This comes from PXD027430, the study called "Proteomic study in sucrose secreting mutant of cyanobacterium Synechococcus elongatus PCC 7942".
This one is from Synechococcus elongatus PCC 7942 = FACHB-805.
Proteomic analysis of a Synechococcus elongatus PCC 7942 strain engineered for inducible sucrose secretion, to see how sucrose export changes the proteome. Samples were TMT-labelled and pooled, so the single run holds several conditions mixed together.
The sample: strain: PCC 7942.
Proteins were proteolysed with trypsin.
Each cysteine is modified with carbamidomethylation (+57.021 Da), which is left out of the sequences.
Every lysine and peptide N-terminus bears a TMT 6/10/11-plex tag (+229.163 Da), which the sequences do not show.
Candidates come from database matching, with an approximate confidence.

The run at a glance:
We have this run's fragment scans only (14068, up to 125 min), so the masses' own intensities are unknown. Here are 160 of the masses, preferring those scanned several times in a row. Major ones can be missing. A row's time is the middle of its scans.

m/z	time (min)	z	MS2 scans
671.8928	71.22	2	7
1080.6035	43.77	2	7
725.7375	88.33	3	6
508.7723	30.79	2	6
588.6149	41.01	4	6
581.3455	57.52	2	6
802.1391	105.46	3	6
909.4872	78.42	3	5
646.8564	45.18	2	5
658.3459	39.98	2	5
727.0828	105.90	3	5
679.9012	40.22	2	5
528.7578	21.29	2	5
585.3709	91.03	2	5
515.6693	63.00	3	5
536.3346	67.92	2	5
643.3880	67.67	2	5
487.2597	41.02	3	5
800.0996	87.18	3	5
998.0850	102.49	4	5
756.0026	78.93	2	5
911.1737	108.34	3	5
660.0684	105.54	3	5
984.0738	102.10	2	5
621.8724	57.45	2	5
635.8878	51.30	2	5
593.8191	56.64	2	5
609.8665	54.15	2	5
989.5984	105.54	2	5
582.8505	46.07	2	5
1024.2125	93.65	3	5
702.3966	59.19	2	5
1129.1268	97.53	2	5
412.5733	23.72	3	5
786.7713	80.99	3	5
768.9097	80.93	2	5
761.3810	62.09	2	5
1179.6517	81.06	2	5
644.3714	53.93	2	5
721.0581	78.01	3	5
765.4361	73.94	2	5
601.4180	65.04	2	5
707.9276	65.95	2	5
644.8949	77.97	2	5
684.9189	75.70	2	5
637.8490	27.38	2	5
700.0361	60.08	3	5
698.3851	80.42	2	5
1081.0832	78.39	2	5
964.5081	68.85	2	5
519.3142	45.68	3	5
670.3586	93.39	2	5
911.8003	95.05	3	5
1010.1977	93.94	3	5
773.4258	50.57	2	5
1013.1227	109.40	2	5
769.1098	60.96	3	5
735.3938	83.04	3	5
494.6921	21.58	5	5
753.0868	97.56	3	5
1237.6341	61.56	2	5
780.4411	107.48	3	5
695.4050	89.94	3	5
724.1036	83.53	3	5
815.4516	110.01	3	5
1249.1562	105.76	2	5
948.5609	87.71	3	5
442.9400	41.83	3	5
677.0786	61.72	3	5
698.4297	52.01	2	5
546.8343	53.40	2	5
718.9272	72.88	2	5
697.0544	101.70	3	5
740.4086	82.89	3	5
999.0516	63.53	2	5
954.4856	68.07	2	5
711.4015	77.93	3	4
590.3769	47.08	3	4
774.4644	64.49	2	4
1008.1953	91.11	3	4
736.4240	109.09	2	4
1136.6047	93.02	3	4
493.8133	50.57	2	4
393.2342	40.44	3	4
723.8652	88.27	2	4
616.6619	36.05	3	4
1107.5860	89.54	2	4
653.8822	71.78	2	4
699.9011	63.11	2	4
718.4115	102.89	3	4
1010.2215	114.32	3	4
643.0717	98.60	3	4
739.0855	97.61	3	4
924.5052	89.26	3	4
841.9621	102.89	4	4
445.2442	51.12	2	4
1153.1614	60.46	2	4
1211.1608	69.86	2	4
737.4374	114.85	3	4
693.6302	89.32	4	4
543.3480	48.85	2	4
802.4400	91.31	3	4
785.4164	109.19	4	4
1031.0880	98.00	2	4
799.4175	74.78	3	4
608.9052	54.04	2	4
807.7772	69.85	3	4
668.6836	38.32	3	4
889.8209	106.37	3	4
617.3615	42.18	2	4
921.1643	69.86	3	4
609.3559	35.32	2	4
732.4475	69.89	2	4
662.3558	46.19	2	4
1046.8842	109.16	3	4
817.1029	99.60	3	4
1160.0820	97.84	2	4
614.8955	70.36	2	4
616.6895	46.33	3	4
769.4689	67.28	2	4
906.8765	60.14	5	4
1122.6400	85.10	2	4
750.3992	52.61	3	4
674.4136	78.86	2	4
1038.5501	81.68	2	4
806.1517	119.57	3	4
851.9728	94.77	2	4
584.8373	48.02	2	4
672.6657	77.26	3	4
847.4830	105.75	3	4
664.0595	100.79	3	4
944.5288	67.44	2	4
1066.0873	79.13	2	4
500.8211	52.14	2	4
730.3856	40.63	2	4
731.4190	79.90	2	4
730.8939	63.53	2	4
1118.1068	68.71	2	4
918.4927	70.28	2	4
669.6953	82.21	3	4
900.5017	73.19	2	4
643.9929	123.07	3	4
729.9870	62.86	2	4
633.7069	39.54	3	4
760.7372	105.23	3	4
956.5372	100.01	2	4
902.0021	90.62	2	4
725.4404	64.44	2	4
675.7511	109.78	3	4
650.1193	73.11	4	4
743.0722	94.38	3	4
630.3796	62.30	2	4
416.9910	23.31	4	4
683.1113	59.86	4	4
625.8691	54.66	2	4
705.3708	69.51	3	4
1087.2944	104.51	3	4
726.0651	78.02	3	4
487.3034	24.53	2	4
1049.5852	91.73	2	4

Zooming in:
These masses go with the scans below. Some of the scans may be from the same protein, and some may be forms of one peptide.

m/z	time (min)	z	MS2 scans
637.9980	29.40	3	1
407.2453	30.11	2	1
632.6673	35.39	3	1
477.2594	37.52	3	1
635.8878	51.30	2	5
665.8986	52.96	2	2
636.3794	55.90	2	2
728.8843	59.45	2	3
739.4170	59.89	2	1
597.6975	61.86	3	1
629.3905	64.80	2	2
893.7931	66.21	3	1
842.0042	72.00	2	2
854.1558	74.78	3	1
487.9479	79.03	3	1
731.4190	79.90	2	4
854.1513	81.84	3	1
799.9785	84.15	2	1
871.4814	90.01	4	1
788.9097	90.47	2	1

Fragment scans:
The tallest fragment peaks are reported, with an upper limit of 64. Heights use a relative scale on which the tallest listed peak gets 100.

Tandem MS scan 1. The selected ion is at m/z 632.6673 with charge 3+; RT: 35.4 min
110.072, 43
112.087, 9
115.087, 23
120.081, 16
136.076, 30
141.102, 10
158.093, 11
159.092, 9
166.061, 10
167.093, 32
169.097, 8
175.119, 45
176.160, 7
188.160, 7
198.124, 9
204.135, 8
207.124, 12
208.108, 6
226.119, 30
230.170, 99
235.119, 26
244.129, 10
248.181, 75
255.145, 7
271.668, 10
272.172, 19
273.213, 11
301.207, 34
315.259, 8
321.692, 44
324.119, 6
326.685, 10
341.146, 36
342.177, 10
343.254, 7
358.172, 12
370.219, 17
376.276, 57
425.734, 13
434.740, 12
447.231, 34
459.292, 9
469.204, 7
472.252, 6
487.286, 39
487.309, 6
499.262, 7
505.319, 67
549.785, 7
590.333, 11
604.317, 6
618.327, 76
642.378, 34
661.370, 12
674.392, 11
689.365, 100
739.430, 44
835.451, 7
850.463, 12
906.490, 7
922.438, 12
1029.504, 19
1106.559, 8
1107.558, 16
Annotated peaks: y1 376.276; y2 505.319; y3 642.378; y3++ 321.692; y4 739.430; y4++ 370.219; y8++ 604.317; b1 301.207; b2 487.286; b3 618.327; b4 689.365; b7 1029.504; y2-H2O 487.309; y5-NH3 850.463; y5-NH3++ 425.734; a1 273.213; a2 459.292; a3 590.333; a4 661.370; internal AP-CO 141.102; internal AP 169.097; internal PQ-CO 198.124; internal PH-CO 207.124; internal PQ 226.119; internal PH 235.119; internal PQD 341.146; internal PQDQ 469.204; immonium H 110.072; immonium W 159.092; tag ion 230.170
What it could be:
1) AWMAPQDQPHEK: 99%
Protein: Photosystem II D2 protein (psbD1, P11005) (or a close relative)

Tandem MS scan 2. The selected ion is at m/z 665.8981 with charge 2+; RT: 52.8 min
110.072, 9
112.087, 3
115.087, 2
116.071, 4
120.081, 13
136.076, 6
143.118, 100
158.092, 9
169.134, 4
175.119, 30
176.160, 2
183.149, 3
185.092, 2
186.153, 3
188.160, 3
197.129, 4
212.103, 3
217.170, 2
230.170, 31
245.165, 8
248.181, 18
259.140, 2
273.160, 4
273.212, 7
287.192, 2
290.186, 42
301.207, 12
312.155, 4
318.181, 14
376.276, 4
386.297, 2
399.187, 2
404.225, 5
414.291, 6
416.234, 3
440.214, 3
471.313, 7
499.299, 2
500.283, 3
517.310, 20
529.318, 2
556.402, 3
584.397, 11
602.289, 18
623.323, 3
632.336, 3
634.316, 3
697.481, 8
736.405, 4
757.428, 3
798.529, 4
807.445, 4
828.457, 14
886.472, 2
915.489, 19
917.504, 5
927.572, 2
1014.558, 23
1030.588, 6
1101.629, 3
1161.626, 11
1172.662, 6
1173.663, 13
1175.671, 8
Annotated peaks: y1 175.119; y3 404.225; y5 634.316; y8 917.504; y9 1030.588; b1 301.207; b2 414.291; b3 471.313; b4 584.397; b5 697.481; b6 798.529; b7 927.572; y1-NH3 158.092; y2-NH3 259.140; a1 273.212; a2 386.297; a4 556.402; immonium R-NH3 112.087; tag ion 230.170
What it could be:
1) ALGLLTEQTR: 99%
Protein: Fimbrial assembly protein PilC-like (Synpcc7942_2069, Q31LH0)

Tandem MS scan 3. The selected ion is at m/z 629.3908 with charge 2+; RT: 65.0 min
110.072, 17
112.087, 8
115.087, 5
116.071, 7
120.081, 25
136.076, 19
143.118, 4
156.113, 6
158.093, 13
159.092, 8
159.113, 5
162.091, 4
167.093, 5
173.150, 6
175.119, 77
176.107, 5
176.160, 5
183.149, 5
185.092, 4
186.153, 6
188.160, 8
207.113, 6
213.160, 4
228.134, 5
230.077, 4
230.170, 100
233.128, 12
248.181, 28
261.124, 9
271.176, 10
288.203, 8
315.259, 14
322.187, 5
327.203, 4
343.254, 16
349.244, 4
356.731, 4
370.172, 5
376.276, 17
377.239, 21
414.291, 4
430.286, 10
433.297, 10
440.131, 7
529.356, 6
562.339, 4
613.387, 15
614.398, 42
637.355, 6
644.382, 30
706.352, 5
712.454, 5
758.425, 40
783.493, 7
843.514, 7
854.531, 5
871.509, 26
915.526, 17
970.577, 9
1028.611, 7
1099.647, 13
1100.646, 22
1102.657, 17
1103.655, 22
Annotated peaks: y1 175.119; y2 288.203; y5 614.398; y8 915.526; b1 343.254; b2 430.286; b3 529.356; b4 644.382; b5 758.425; b6 871.509; b7 970.577; y1-NH3 158.093; y2-NH3 271.176; a1 315.259; a6 843.514; internal NLV 327.203; immonium R-NH3 112.087; tag ion 230.170
What it could be:
1) LSVDNLVLR: 99%
Protein: Fimbrial assembly protein PilC-like (Synpcc7942_2069, Q31LH0)

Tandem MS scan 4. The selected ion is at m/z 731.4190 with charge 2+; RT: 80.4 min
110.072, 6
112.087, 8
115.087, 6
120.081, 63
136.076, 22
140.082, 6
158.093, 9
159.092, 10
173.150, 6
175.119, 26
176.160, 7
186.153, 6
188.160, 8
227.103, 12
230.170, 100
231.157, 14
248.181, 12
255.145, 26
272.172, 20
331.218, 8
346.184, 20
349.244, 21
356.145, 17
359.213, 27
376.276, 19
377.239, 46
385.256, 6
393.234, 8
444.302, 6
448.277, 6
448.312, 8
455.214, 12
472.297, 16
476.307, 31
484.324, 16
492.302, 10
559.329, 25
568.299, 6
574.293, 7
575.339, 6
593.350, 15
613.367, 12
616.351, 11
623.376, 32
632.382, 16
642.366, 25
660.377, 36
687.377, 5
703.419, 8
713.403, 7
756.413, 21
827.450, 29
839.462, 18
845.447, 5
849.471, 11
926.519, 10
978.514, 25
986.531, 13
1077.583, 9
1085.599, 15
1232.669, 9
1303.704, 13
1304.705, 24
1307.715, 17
Annotated peaks: y1 175.119; y2 272.172; y3 385.256; y4 484.324; y5 613.367; y7 839.462; y8 986.531; y9 1085.599; b1 377.239; b2 476.307; b3 623.376; b5 849.471; b6 978.514; b7 1077.583; y1-NH3 158.093; y2-NH3 255.145; a1 349.244; a2 448.312; internal PEE 356.145; internal PEEV 455.214; internal PEEVL 568.299; immonium R-NH3 112.087; immonium F 120.081; tag ion 230.170
What it could be:
1) FVFPEEVLPR: 99%
Protein: Photosystem II D2 protein (psbD1, P11005) (or a close relative)

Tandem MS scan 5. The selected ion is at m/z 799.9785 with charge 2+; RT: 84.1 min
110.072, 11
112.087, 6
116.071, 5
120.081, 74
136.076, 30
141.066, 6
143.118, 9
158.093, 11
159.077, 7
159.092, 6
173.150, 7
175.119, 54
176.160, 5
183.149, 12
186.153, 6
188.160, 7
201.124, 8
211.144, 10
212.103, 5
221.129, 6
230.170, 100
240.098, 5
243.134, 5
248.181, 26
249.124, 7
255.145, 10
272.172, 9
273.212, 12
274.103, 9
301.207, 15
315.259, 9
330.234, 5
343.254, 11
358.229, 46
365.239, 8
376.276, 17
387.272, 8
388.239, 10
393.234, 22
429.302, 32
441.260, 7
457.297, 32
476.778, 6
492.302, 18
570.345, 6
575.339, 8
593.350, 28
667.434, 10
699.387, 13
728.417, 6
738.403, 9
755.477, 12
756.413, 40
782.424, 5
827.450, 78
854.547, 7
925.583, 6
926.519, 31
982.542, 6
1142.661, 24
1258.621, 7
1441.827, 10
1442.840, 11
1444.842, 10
Annotated peaks: y1 175.119; y3 387.272; y10 1142.661; b1 301.207; b2 358.229; b3 457.297; b5 667.434; y1-NH3 158.093; a1 273.212; a2 330.234; a3 429.302; immonium R-NH3 112.087; tag ion 230.170
What it could be:
1) AGVPIMTALEIVR: 99%
Protein: Fimbrial assembly protein PilC-like (Synpcc7942_2069, Q31LH0)

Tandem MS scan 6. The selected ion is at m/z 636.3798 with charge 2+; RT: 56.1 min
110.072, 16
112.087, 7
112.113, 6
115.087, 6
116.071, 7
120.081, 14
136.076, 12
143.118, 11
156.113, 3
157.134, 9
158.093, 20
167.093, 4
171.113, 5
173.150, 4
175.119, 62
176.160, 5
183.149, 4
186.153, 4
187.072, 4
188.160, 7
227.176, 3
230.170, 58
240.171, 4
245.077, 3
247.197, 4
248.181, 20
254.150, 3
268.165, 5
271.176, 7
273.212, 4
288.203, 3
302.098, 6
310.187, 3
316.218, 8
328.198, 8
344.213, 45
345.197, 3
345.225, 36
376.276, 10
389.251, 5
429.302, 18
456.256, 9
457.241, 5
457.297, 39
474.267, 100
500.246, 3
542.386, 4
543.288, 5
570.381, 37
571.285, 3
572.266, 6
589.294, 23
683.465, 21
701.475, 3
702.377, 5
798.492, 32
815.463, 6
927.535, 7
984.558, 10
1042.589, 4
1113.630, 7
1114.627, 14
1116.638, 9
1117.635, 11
Annotated peaks: y1 175.119; y2 288.203; y3 345.225; y4 474.267; y5 589.294; y6 702.377; y7 815.463; b1 344.213; b2 457.297; b3 570.381; b4 683.465; b5 798.492; b6 927.535; b7 984.558; y1-NH3 158.093; y2-NH3 271.176; y3-NH3 328.198; y4-H2O 456.256; y4-NH3 457.241; y5-H2O 571.285; y5-NH3 572.266; a1 316.218; a2 429.302; a3 542.386; internal GI-CO 143.118; internal GI 171.113; internal EG 187.072; internal IL 227.176; internal N[Deamidated]E 245.077; internal N[Deamidated]EG 302.098; immonium R-NH3 112.087; tag ion 230.170
What it could be:
1) NILLN[Deamidated]EGIR: 99%
Protein: Photosystem II D2 protein (psbD1, P11005) (or a close relative)

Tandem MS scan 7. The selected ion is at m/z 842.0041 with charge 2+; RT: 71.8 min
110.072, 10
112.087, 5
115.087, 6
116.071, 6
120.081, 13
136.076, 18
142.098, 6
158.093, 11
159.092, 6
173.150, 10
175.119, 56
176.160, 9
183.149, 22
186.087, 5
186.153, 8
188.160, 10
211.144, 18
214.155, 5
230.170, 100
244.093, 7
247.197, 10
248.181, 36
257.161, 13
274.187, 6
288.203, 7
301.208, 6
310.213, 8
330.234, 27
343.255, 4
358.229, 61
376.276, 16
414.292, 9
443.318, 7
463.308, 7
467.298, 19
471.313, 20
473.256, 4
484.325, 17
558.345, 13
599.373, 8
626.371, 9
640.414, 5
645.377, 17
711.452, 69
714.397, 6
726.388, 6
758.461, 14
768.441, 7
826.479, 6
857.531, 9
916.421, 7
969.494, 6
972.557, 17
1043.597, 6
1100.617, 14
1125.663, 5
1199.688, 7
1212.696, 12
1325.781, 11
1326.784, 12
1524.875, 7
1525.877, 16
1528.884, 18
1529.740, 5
Annotated peaks: y1 175.119; y2 274.187; y4 484.325; y6 640.414; y7 711.452; y8 826.479; y11 1125.663; y12 1212.696; y13 1325.781; b1 358.229; b2 471.313; b3 558.345; b4 645.377; b5 758.461; b6 857.531; b7 972.557; b8 1043.597; b9 1100.617; b10 1199.688; y1-NH3 158.093; y2-NH3 257.161; y4-NH3 467.298; a1 330.234; a2 443.318; internal PI-CO 183.149; internal PI 211.144; internal DAG 244.093; internal VPI 310.213; immonium R-NH3 112.087; tag ion 230.170; y13 iso1 1326.784
What it could be:
1) QLSSLVDAGVPIVR: 99%
Protein: Fimbrial assembly protein PilC-like (Synpcc7942_2069, Q31LH0)

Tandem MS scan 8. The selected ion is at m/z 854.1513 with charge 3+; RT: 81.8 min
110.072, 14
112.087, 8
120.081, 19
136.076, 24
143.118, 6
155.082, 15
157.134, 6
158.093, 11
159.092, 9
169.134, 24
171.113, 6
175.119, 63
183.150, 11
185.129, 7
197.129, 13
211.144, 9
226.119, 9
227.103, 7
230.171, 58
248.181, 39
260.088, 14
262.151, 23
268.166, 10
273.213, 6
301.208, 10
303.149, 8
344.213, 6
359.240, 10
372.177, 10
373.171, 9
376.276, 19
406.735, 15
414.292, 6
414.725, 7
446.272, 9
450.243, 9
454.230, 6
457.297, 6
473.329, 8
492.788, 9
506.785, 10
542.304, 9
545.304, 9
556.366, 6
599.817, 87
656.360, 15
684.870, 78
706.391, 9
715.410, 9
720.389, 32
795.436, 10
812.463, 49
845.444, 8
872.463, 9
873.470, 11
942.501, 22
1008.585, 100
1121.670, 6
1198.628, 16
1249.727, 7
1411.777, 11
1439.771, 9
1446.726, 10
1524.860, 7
Annotated peaks: y1 175.119; y3 359.240; y5 545.304; y7 715.410; y8 812.463; y8++ 406.735; y10 1008.585; y11 1121.670; y13 1249.727; b5++ 414.725; b6++ 450.243; b7++ 506.785; b8++ 542.304; b9 1198.628; b9++ 599.817; b10++ 656.360; b11++ 684.870; b12 1439.771; b12++ 720.389; y1-NH3 158.093; y8-NH3 795.436; a12 1411.777; internal LG-CO 143.118; internal PG 155.082; internal AI-CO 157.134; internal PV-CO 169.134; internal LG 171.113; internal IP-CO 183.150; internal AI 185.129; internal PV 197.129; internal IP 211.144; internal PE 227.103; internal PGI 268.166; internal PGIGE 454.230; immonium R-NH3 112.087; tag ion 230.171
What it could be:
1) DRTPEAIADLGAIPVPGIGEALR: 99%
Protein: Molybdenum cofactor biosynthesis bifunctional protein (moaCB, Q56208)

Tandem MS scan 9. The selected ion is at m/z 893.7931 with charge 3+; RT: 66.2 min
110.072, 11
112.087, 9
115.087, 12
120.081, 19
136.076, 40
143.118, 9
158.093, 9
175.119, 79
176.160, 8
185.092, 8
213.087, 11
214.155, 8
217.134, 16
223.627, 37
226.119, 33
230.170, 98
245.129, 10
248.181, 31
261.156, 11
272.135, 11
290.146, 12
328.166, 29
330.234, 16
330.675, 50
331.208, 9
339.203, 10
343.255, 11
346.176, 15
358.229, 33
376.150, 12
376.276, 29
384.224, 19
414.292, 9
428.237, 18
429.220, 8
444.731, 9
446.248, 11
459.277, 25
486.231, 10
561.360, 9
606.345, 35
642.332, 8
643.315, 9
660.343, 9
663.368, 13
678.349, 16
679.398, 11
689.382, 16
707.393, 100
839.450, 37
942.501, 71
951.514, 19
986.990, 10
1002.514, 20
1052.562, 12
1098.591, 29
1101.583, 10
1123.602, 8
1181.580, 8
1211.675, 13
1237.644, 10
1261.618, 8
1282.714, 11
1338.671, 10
Annotated peaks: y1 175.119; y2 290.146; y3 446.248; y3++ 223.627; y5 660.343; y5++ 330.675; y7++ 444.731; y11++ 678.349; y17++ 986.990; b1 358.229; b2 459.277; b3 606.345; b4 707.393; b6 951.514; b7 1052.562; b8 1123.602; b9 1237.644; y1-NH3 158.093; y2-H2O 272.135; y3-H2O 428.237; y3-NH3 429.220; y5-H2O 642.332; y5-NH3 643.315; y11-NH3 1338.671; b4-H2O 689.382; a1 330.234; a4 679.398; internal SP 185.092; internal PF-CO 217.134; internal PQ 226.119; internal PF 245.129; internal FTP-H2O 328.166; internal PQI 339.203; internal FTP 346.176; internal DVDR 486.231; immonium R-NH3 112.087; immonium F 120.081; tag ion 230.170
What it could be:
1) QTFTPFTANSPQIEIDVDRDR: 99%
Protein: Hydrophobe/amphiphile efflux-1 HAE1 (Synpcc7942_2369, Q31KM0)

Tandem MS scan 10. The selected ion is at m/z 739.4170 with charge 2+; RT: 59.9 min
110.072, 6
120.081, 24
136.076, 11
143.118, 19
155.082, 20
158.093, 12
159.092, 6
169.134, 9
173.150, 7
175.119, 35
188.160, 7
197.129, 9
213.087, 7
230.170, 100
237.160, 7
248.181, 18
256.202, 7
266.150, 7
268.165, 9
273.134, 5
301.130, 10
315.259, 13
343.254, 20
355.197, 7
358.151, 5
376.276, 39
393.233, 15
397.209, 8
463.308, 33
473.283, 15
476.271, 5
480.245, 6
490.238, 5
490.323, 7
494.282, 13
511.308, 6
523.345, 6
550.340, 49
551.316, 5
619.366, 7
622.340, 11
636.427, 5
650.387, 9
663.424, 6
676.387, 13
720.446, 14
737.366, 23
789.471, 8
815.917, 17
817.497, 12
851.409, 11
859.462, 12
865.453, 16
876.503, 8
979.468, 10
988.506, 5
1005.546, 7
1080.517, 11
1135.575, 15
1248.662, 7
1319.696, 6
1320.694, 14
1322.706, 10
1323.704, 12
Annotated peaks: y1 175.119; y4 473.283; y8 859.462; y9 988.506; y10 1135.575; b1 343.254; b2 490.323; b3 619.366; b4 676.387; b5 789.471; b6 876.503; b7 1005.546; y1-NH3 158.093; a1 315.259; immonium F 120.081; tag ion 230.170
What it could be:
1) LFEGISEAQVR: 99%
Protein: Hydrophobe/amphiphile efflux-1 HAE1 (Synpcc7942_2369, Q31KM0)

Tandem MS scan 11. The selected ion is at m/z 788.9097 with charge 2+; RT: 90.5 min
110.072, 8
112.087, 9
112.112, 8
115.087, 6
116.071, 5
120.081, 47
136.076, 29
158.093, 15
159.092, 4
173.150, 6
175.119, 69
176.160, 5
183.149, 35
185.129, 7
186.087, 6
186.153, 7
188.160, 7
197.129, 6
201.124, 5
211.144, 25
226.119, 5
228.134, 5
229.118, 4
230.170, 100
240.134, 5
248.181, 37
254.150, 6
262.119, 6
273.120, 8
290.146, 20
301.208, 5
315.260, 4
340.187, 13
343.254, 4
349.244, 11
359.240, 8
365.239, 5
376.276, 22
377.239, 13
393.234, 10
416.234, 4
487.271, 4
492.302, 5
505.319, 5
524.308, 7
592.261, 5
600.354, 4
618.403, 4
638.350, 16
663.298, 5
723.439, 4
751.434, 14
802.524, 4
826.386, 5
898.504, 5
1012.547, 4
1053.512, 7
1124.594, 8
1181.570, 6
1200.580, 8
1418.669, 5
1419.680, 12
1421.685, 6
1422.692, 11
Annotated peaks: y1 175.119; y2 290.146; y7 826.386; y9 1053.512; y10 1200.580; b1 377.239; b2 524.308; b3 638.350; b4 751.434; b5 898.504; b6 1012.547; y1-NH3 158.093; y2-NH3 273.120; a1 349.244; a4 723.439; immonium R-NH3 112.087; immonium F 120.081; tag ion 230.170
What it could be:
1) FFNLFNAGFDR: 99%
Protein: Hydrophobe/amphiphile efflux-1 HAE1 (Synpcc7942_2369, Q31KM0)

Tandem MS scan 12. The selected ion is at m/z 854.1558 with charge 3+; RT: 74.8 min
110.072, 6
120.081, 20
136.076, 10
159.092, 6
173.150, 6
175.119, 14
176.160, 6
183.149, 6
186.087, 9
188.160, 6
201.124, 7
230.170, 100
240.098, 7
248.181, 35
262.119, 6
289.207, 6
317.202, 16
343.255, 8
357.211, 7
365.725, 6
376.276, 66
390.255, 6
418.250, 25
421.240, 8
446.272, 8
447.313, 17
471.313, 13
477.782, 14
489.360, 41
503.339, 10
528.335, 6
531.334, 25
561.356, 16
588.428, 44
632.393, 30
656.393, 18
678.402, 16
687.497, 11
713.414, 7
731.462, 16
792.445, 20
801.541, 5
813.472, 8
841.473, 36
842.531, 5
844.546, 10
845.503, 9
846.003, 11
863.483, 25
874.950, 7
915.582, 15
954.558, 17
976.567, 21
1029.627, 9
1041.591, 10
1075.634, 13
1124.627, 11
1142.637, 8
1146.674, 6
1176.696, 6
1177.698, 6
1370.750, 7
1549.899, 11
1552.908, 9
Annotated peaks: y1 376.276; y2 489.360; y3 588.428; y4 687.497; y5 801.541; y6 915.582; b1 343.255; b2 471.313; b3 528.335; b4 656.393; b5 713.414; b6 841.473; b7 954.558; b8 1041.591; b9 1142.637; b11 1370.750; b9-H2O 1124.627; immonium F 120.081; tag ion 230.170
What it could be:
1) LQGQGQLSTVEQFNNVVLK: 99%
Protein: Hydrophobe/amphiphile efflux-1 HAE1 (Synpcc7942_2369, Q31KM0)
Looks chimeric with: STLFNALVANAK (2+, m/z 854.02): b2 418.250; y2 447.313; b3 531.334; y3 561.356; y4 632.393; b4 678.402; y5 731.462; b5 792.445; y6 844.546; b6 863.483; b7 976.567; y8 1029.627; b8 1075.634; b9 1146.674; y9 1176.696

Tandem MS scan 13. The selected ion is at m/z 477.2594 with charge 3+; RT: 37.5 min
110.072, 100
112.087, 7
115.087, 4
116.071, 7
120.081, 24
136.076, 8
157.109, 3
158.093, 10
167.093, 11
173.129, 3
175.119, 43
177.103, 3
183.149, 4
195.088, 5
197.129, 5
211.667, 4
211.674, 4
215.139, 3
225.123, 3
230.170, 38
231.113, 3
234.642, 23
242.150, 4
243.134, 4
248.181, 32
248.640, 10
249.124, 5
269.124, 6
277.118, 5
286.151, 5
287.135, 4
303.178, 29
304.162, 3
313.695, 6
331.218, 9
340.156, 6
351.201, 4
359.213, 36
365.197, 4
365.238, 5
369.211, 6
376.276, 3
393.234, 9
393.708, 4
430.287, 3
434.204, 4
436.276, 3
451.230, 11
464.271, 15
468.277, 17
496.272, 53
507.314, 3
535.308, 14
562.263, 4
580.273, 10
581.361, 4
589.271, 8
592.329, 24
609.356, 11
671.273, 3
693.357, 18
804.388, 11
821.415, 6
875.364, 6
Annotated peaks: y1 175.119; y2 304.162; y3 451.230; y4 580.273; y5 693.357; y6 821.415; b1 359.213; b2 496.272; b2++ 248.640; b3 609.356; b4++ 369.211; y1-H2O 157.109; y1-NH3 158.093; y2-H2O 286.151; y2-NH3 287.135; y3-NH3 434.204; y4-H2O 562.263; y6-NH3 804.388; a1 331.218; a2 468.277; a3 581.361; internal LE-CO 215.139; internal LE-H2O 225.123; internal LQ 242.150; internal LE 243.134; internal EF-CO 249.124; internal EF 277.118; immonium H 110.072; immonium R-NH3 112.087; immonium F 120.081; tag ion 230.170
What it could be:
1) EHLQLEFER: 99%
Protein: Serine/threonine protein kinase (Synpcc7942_0600, Q31QN7)

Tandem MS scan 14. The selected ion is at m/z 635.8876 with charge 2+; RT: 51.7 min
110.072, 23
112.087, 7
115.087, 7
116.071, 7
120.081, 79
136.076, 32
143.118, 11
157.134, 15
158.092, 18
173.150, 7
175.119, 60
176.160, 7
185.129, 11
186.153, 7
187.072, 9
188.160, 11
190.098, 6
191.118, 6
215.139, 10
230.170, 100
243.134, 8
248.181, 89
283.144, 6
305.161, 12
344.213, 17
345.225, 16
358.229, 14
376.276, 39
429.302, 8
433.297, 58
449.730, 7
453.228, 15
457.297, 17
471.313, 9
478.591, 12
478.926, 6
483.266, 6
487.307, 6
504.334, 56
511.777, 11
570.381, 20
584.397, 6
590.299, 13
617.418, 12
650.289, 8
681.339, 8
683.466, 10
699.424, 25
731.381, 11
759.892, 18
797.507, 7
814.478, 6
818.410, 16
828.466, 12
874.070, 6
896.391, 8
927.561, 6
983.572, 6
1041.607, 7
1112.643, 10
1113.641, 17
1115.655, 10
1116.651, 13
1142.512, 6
Compared with scan 6, this peptide measures about 0.98 Da lighter. Recurring here: that scan's b1, b2, b3, b4, y1 and y3. Moved by the same mass: that scan's b5 to 797.507, b7 to 983.572, y7 to 814.478.
Annotated peaks: y1 175.119; y3 345.225; y7 814.478; y8 927.561; b1 344.213; b2 457.297; b3 570.381; b4 683.466; b5 797.507; b7 983.572; y1-NH3 158.092; a2 429.302; immonium R-NH3 112.087; tag ion 230.170
What it could be:
1) NILLNEGIR: 99%
Protein: Photosystem II D2 protein (psbD1, P11005) (or a close relative)

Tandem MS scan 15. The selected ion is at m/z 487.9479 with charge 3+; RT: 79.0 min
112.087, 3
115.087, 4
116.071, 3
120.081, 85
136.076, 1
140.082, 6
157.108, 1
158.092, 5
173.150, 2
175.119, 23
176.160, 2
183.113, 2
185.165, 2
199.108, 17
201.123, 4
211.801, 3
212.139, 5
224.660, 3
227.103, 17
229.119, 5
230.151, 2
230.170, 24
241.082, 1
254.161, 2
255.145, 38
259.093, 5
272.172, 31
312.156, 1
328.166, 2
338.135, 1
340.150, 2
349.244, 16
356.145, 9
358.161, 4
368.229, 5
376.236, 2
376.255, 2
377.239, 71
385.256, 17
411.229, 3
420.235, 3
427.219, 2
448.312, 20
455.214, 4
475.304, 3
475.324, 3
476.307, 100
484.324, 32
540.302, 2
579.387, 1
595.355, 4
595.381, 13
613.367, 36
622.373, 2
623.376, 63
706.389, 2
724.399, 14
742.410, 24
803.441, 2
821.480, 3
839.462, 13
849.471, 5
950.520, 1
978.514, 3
Same neutral mass as scan 4, in a different charge state. Recurring here: that scan's b5, b6, y1, y2, y3, y4, y5 and y7.
Annotated peaks: y1 175.119; y2 272.172; y3 385.256; y4 484.324; y5 613.367; y6 742.410; y7 839.462; y7++ 420.235; b1 377.239; b2 476.307; b3 623.376; b5 849.471; b6 978.514; y1-H2O 157.108; y1-NH3 158.092; y2-H2O 254.161; y2-NH3 255.145; y3-NH3 368.229; y5-H2O 595.355; y6-H2O 724.399; y7-H2O++ 411.229; a1 349.244; a2 448.312; a3 595.381; a5 821.480; a6 950.520; internal PE-CO 199.108; internal EV-CO 201.123; internal PE 227.103; internal EV 229.119; internal EE-H2O 241.082; internal EE 259.093; internal PEE-H2O 338.135; internal EEV-H2O 340.150; internal PEE 356.145; internal EEV 358.161; internal PEEV 455.214; immonium R-NH3 112.087; immonium F 120.081; tag ion 230.170
What it could be:
1) FVFPEEVLPR: 99%
Protein: Photosystem II D2 protein (psbD1, P11005) (or a close relative)

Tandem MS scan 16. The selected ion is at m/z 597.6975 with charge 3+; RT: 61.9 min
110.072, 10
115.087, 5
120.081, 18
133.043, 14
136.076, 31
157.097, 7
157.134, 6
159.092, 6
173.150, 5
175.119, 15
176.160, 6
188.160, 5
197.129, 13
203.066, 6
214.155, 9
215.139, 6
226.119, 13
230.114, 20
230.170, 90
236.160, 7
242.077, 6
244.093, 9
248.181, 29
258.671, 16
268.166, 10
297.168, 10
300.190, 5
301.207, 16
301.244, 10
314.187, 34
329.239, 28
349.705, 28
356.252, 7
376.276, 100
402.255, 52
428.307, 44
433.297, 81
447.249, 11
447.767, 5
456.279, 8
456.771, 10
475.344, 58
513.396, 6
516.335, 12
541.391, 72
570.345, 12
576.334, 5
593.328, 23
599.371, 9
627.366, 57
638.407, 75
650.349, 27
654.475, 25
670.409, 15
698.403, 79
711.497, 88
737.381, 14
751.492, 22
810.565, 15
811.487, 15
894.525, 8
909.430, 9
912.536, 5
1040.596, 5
Annotated peaks: y1 376.276; y2 475.344; y3 638.407; y4 751.492; b1 301.207; b2 402.255; b4 627.366; b5 698.403; b6 811.487; b7 912.536; b8 1040.596; b7-H2O 894.525; a4 599.371; a5 670.409; internal LTQI 456.279; immonium Y 136.076; tag ion 230.170
What it could be:
1) ATPQALTQIYVK: 99%
Protein: Hydrophobe/amphiphile efflux-1 HAE1 (Synpcc7942_2369, Q31KM0)
Looks chimeric with: VVLIGVAGDSGCGK (3+, m/z 597.35): b2 428.307; y2 433.297; b3 541.391; y3 593.328; y4 650.349; b4 654.475; b5 711.497; y5 737.381; b6 810.565; y7 909.430

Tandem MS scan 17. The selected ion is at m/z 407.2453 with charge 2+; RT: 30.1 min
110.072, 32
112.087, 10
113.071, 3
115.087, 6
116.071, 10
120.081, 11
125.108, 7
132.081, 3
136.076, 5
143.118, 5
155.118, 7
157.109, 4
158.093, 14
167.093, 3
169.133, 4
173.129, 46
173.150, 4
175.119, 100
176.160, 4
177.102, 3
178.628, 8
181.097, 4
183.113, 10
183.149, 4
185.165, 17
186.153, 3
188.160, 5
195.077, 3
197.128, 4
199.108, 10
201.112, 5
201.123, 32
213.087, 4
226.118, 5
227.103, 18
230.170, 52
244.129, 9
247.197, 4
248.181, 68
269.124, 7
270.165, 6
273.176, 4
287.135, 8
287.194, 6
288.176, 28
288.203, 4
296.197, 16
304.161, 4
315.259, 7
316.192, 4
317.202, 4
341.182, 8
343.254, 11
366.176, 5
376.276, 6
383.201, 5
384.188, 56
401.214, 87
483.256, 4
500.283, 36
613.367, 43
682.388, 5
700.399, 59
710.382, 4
Annotated peaks: -
What it could be: no peptide assigned

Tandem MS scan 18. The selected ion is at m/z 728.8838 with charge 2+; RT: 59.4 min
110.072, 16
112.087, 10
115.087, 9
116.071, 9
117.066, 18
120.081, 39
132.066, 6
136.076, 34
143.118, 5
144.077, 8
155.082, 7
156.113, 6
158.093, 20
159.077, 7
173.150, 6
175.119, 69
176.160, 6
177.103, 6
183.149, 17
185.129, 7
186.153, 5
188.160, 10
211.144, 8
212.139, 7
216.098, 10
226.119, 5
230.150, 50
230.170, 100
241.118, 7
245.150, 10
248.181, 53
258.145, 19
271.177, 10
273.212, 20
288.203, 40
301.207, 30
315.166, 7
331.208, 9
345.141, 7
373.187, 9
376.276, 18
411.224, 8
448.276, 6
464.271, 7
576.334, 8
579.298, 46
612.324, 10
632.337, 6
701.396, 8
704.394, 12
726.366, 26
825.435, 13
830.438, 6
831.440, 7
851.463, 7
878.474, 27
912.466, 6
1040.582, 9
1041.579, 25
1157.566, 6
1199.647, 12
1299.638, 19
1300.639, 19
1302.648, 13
Annotated peaks: y1 175.119; y2 288.203; y5 632.337; y7 878.474; b1 301.207; b2 464.271; b3 579.298; b4 726.366; b5 825.435; b6 912.466; y1-NH3 158.093; y2-NH3 271.177; a1 273.212; internal VSQ 315.166; internal SQE 345.141; immonium R-NH3 112.087; immonium F 120.081; immonium Y 136.076; tag ion 230.170
What it could be:
1) AYDFVSQELR: 99%
Protein: Photosystem II D2 protein (psbD1, P11005) (or a close relative)

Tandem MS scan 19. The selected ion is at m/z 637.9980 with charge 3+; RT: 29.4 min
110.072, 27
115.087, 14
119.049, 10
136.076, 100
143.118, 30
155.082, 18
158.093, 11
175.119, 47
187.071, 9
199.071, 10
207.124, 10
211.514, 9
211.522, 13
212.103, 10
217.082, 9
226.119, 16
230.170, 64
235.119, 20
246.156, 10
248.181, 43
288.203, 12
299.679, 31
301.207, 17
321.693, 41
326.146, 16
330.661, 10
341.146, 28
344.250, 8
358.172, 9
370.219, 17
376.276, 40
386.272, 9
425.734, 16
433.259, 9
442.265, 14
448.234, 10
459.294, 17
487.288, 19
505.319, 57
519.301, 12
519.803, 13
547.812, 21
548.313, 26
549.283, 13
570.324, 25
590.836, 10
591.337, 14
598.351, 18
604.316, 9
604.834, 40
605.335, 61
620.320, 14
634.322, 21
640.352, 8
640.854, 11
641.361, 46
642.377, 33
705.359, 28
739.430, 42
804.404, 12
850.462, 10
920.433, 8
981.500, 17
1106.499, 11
Compared with scan 1, this peptide measures about 15.99 Da heavier. The peaks in common include that scan's b2, y1, y2, y3, y3++, y4, y4++ and y8++. Moved by the same mass: scan 1's b3 to 634.322, b4 to 705.359.
Annotated peaks: y1 376.276; y2 505.319; y3 642.377; y3++ 321.693; y4 739.430; y4++ 370.219; y8++ 604.316; b1 301.207; b2 487.288; b3 634.322; b4 705.359; y5-NH3 850.462; y5-NH3++ 425.734; b3-CH4SO 570.324; b4-CH4SO 641.361; b7-CH4SO 981.500; a2 459.294; internal PQD 341.146; immonium H 110.072; tag ion 230.170
What it could be:
1) AWM[Oxidation]APQDQPHEK: 99%
Protein: Photosystem II D2 protein (psbD1, P11005) (or a close relative)

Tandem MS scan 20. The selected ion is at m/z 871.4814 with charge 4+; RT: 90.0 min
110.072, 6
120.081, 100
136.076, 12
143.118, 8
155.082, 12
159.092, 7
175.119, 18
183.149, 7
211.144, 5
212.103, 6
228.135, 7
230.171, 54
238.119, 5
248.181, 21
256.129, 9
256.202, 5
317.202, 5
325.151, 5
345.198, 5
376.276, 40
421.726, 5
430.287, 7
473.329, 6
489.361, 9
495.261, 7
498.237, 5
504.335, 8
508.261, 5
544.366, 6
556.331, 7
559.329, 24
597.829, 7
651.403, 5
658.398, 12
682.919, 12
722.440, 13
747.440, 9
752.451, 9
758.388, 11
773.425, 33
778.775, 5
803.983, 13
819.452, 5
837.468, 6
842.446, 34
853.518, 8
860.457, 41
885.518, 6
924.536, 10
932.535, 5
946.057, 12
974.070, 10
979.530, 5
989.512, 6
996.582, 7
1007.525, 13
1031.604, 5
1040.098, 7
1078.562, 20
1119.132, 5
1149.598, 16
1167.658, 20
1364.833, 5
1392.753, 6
Annotated peaks: y1 376.276; y2 504.335; y3 651.403; y4 722.440; y5 837.468; y8 1364.833; y8++ 682.919; y9++ 747.440; y10++ 803.983; y11++ 853.518; y13++ 946.057; y14++ 996.582; y15++ 1040.098; y17++ 1119.132; y18++ 1167.658; y18+++ 778.775; b1 317.202; b2 430.287; b3 559.329; b4 658.398; b5 773.425; b6 860.457; b7 1007.525; b8 1078.562; b9 1149.598; y5-H2O 819.452; b6-H2O 842.446; b7-H2O 989.512; a7 979.530; internal PG 155.082; internal QV 228.135; internal PGT-H2O 238.119; internal PGT 256.129; immonium F 120.081; tag ion 230.171
What it could be:
1) SIEVDSFAAPGTSTGQVIEGLKDAFQK: 99%
Protein: Hydrophobe/amphiphile efflux-1 HAE1 (Synpcc7942_2369, Q31KM0)

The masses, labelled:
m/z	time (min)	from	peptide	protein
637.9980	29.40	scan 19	AWM[Oxidation]APQDQPHEK	psbD1 (or a close relative)
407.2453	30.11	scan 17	unknown	-
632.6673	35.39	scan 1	AWMAPQDQPHEK	psbD1 (or a close relative)
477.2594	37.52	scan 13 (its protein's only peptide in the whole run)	EHLQLEFER	Serine/threonine protein kinase (Q31QN7) (rests on one peptide)
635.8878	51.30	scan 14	NILLNEGIR	psbD1 (or a close relative)
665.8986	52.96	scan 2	ALGLLTEQTR	Fimbrial assembly protein PilC-like (Q31LH0)
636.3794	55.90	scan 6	NILLN[Deamidated]EGIR	psbD1 (or a close relative)
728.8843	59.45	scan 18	AYDFVSQELR	psbD1 (or a close relative)
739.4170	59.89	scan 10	LFEGISEAQVR	Hydrophobe/amphiphile efflux-1 HAE1 (Q31KM0)
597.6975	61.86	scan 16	ATPQALTQIYVK	Hydrophobe/amphiphile efflux-1 HAE1 (Q31KM0)
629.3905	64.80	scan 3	LSVDNLVLR	Fimbrial assembly protein PilC-like (Q31LH0)
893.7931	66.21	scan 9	QTFTPFTANSPQIEIDVDRDR	Hydrophobe/amphiphile efflux-1 HAE1 (Q31KM0)
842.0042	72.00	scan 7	QLSSLVDAGVPIVR	Fimbrial assembly protein PilC-like (Q31LH0)
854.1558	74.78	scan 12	LQGQGQLSTVEQFNNVVLK	Hydrophobe/amphiphile efflux-1 HAE1 (Q31KM0)
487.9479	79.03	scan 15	FVFPEEVLPR	psbD1 (or a close relative)
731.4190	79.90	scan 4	FVFPEEVLPR	psbD1 (or a close relative)
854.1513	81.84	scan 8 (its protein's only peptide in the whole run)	DRTPEAIADLGAIPVPGIGEALR	moaCB (rests on one peptide)
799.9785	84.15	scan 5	AGVPIMTALEIVR	Fimbrial assembly protein PilC-like (Q31LH0)
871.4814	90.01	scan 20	SIEVDSFAAPGTSTGQVIEGLKDAFQK	Hydrophobe/amphiphile efflux-1 HAE1 (Q31KM0)
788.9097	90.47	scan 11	FFNLFNAGFDR	Hydrophobe/amphiphile efflux-1 HAE1 (Q31KM0)

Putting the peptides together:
- Scans 1, 4, 6, 14, 15, 18 and 19: 4 peptides of Photosystem II D2 protein (psbD1, P11005). These scans cover residues 295-304 and 318-348 of its 352 residues. Each could also come from a close relative.
- Scans 2, 3, 5 and 7: 4 peptides of Fimbrial assembly protein PilC-like (Synpcc7942_2069, Q31LH0). These scans cover residues 76-99, 254-262 and 288-300 of its 410 residues.
- Scans 9, 10, 11, 12, 16 and 20: 6 peptides of Hydrophobe/amphiphile efflux-1 HAE1 (Synpcc7942_2369, Q31KM0). These scans cover residues 240-258, 515-525, 656-666, 718-738, 784-795 and 827-853 of its 1056 residues.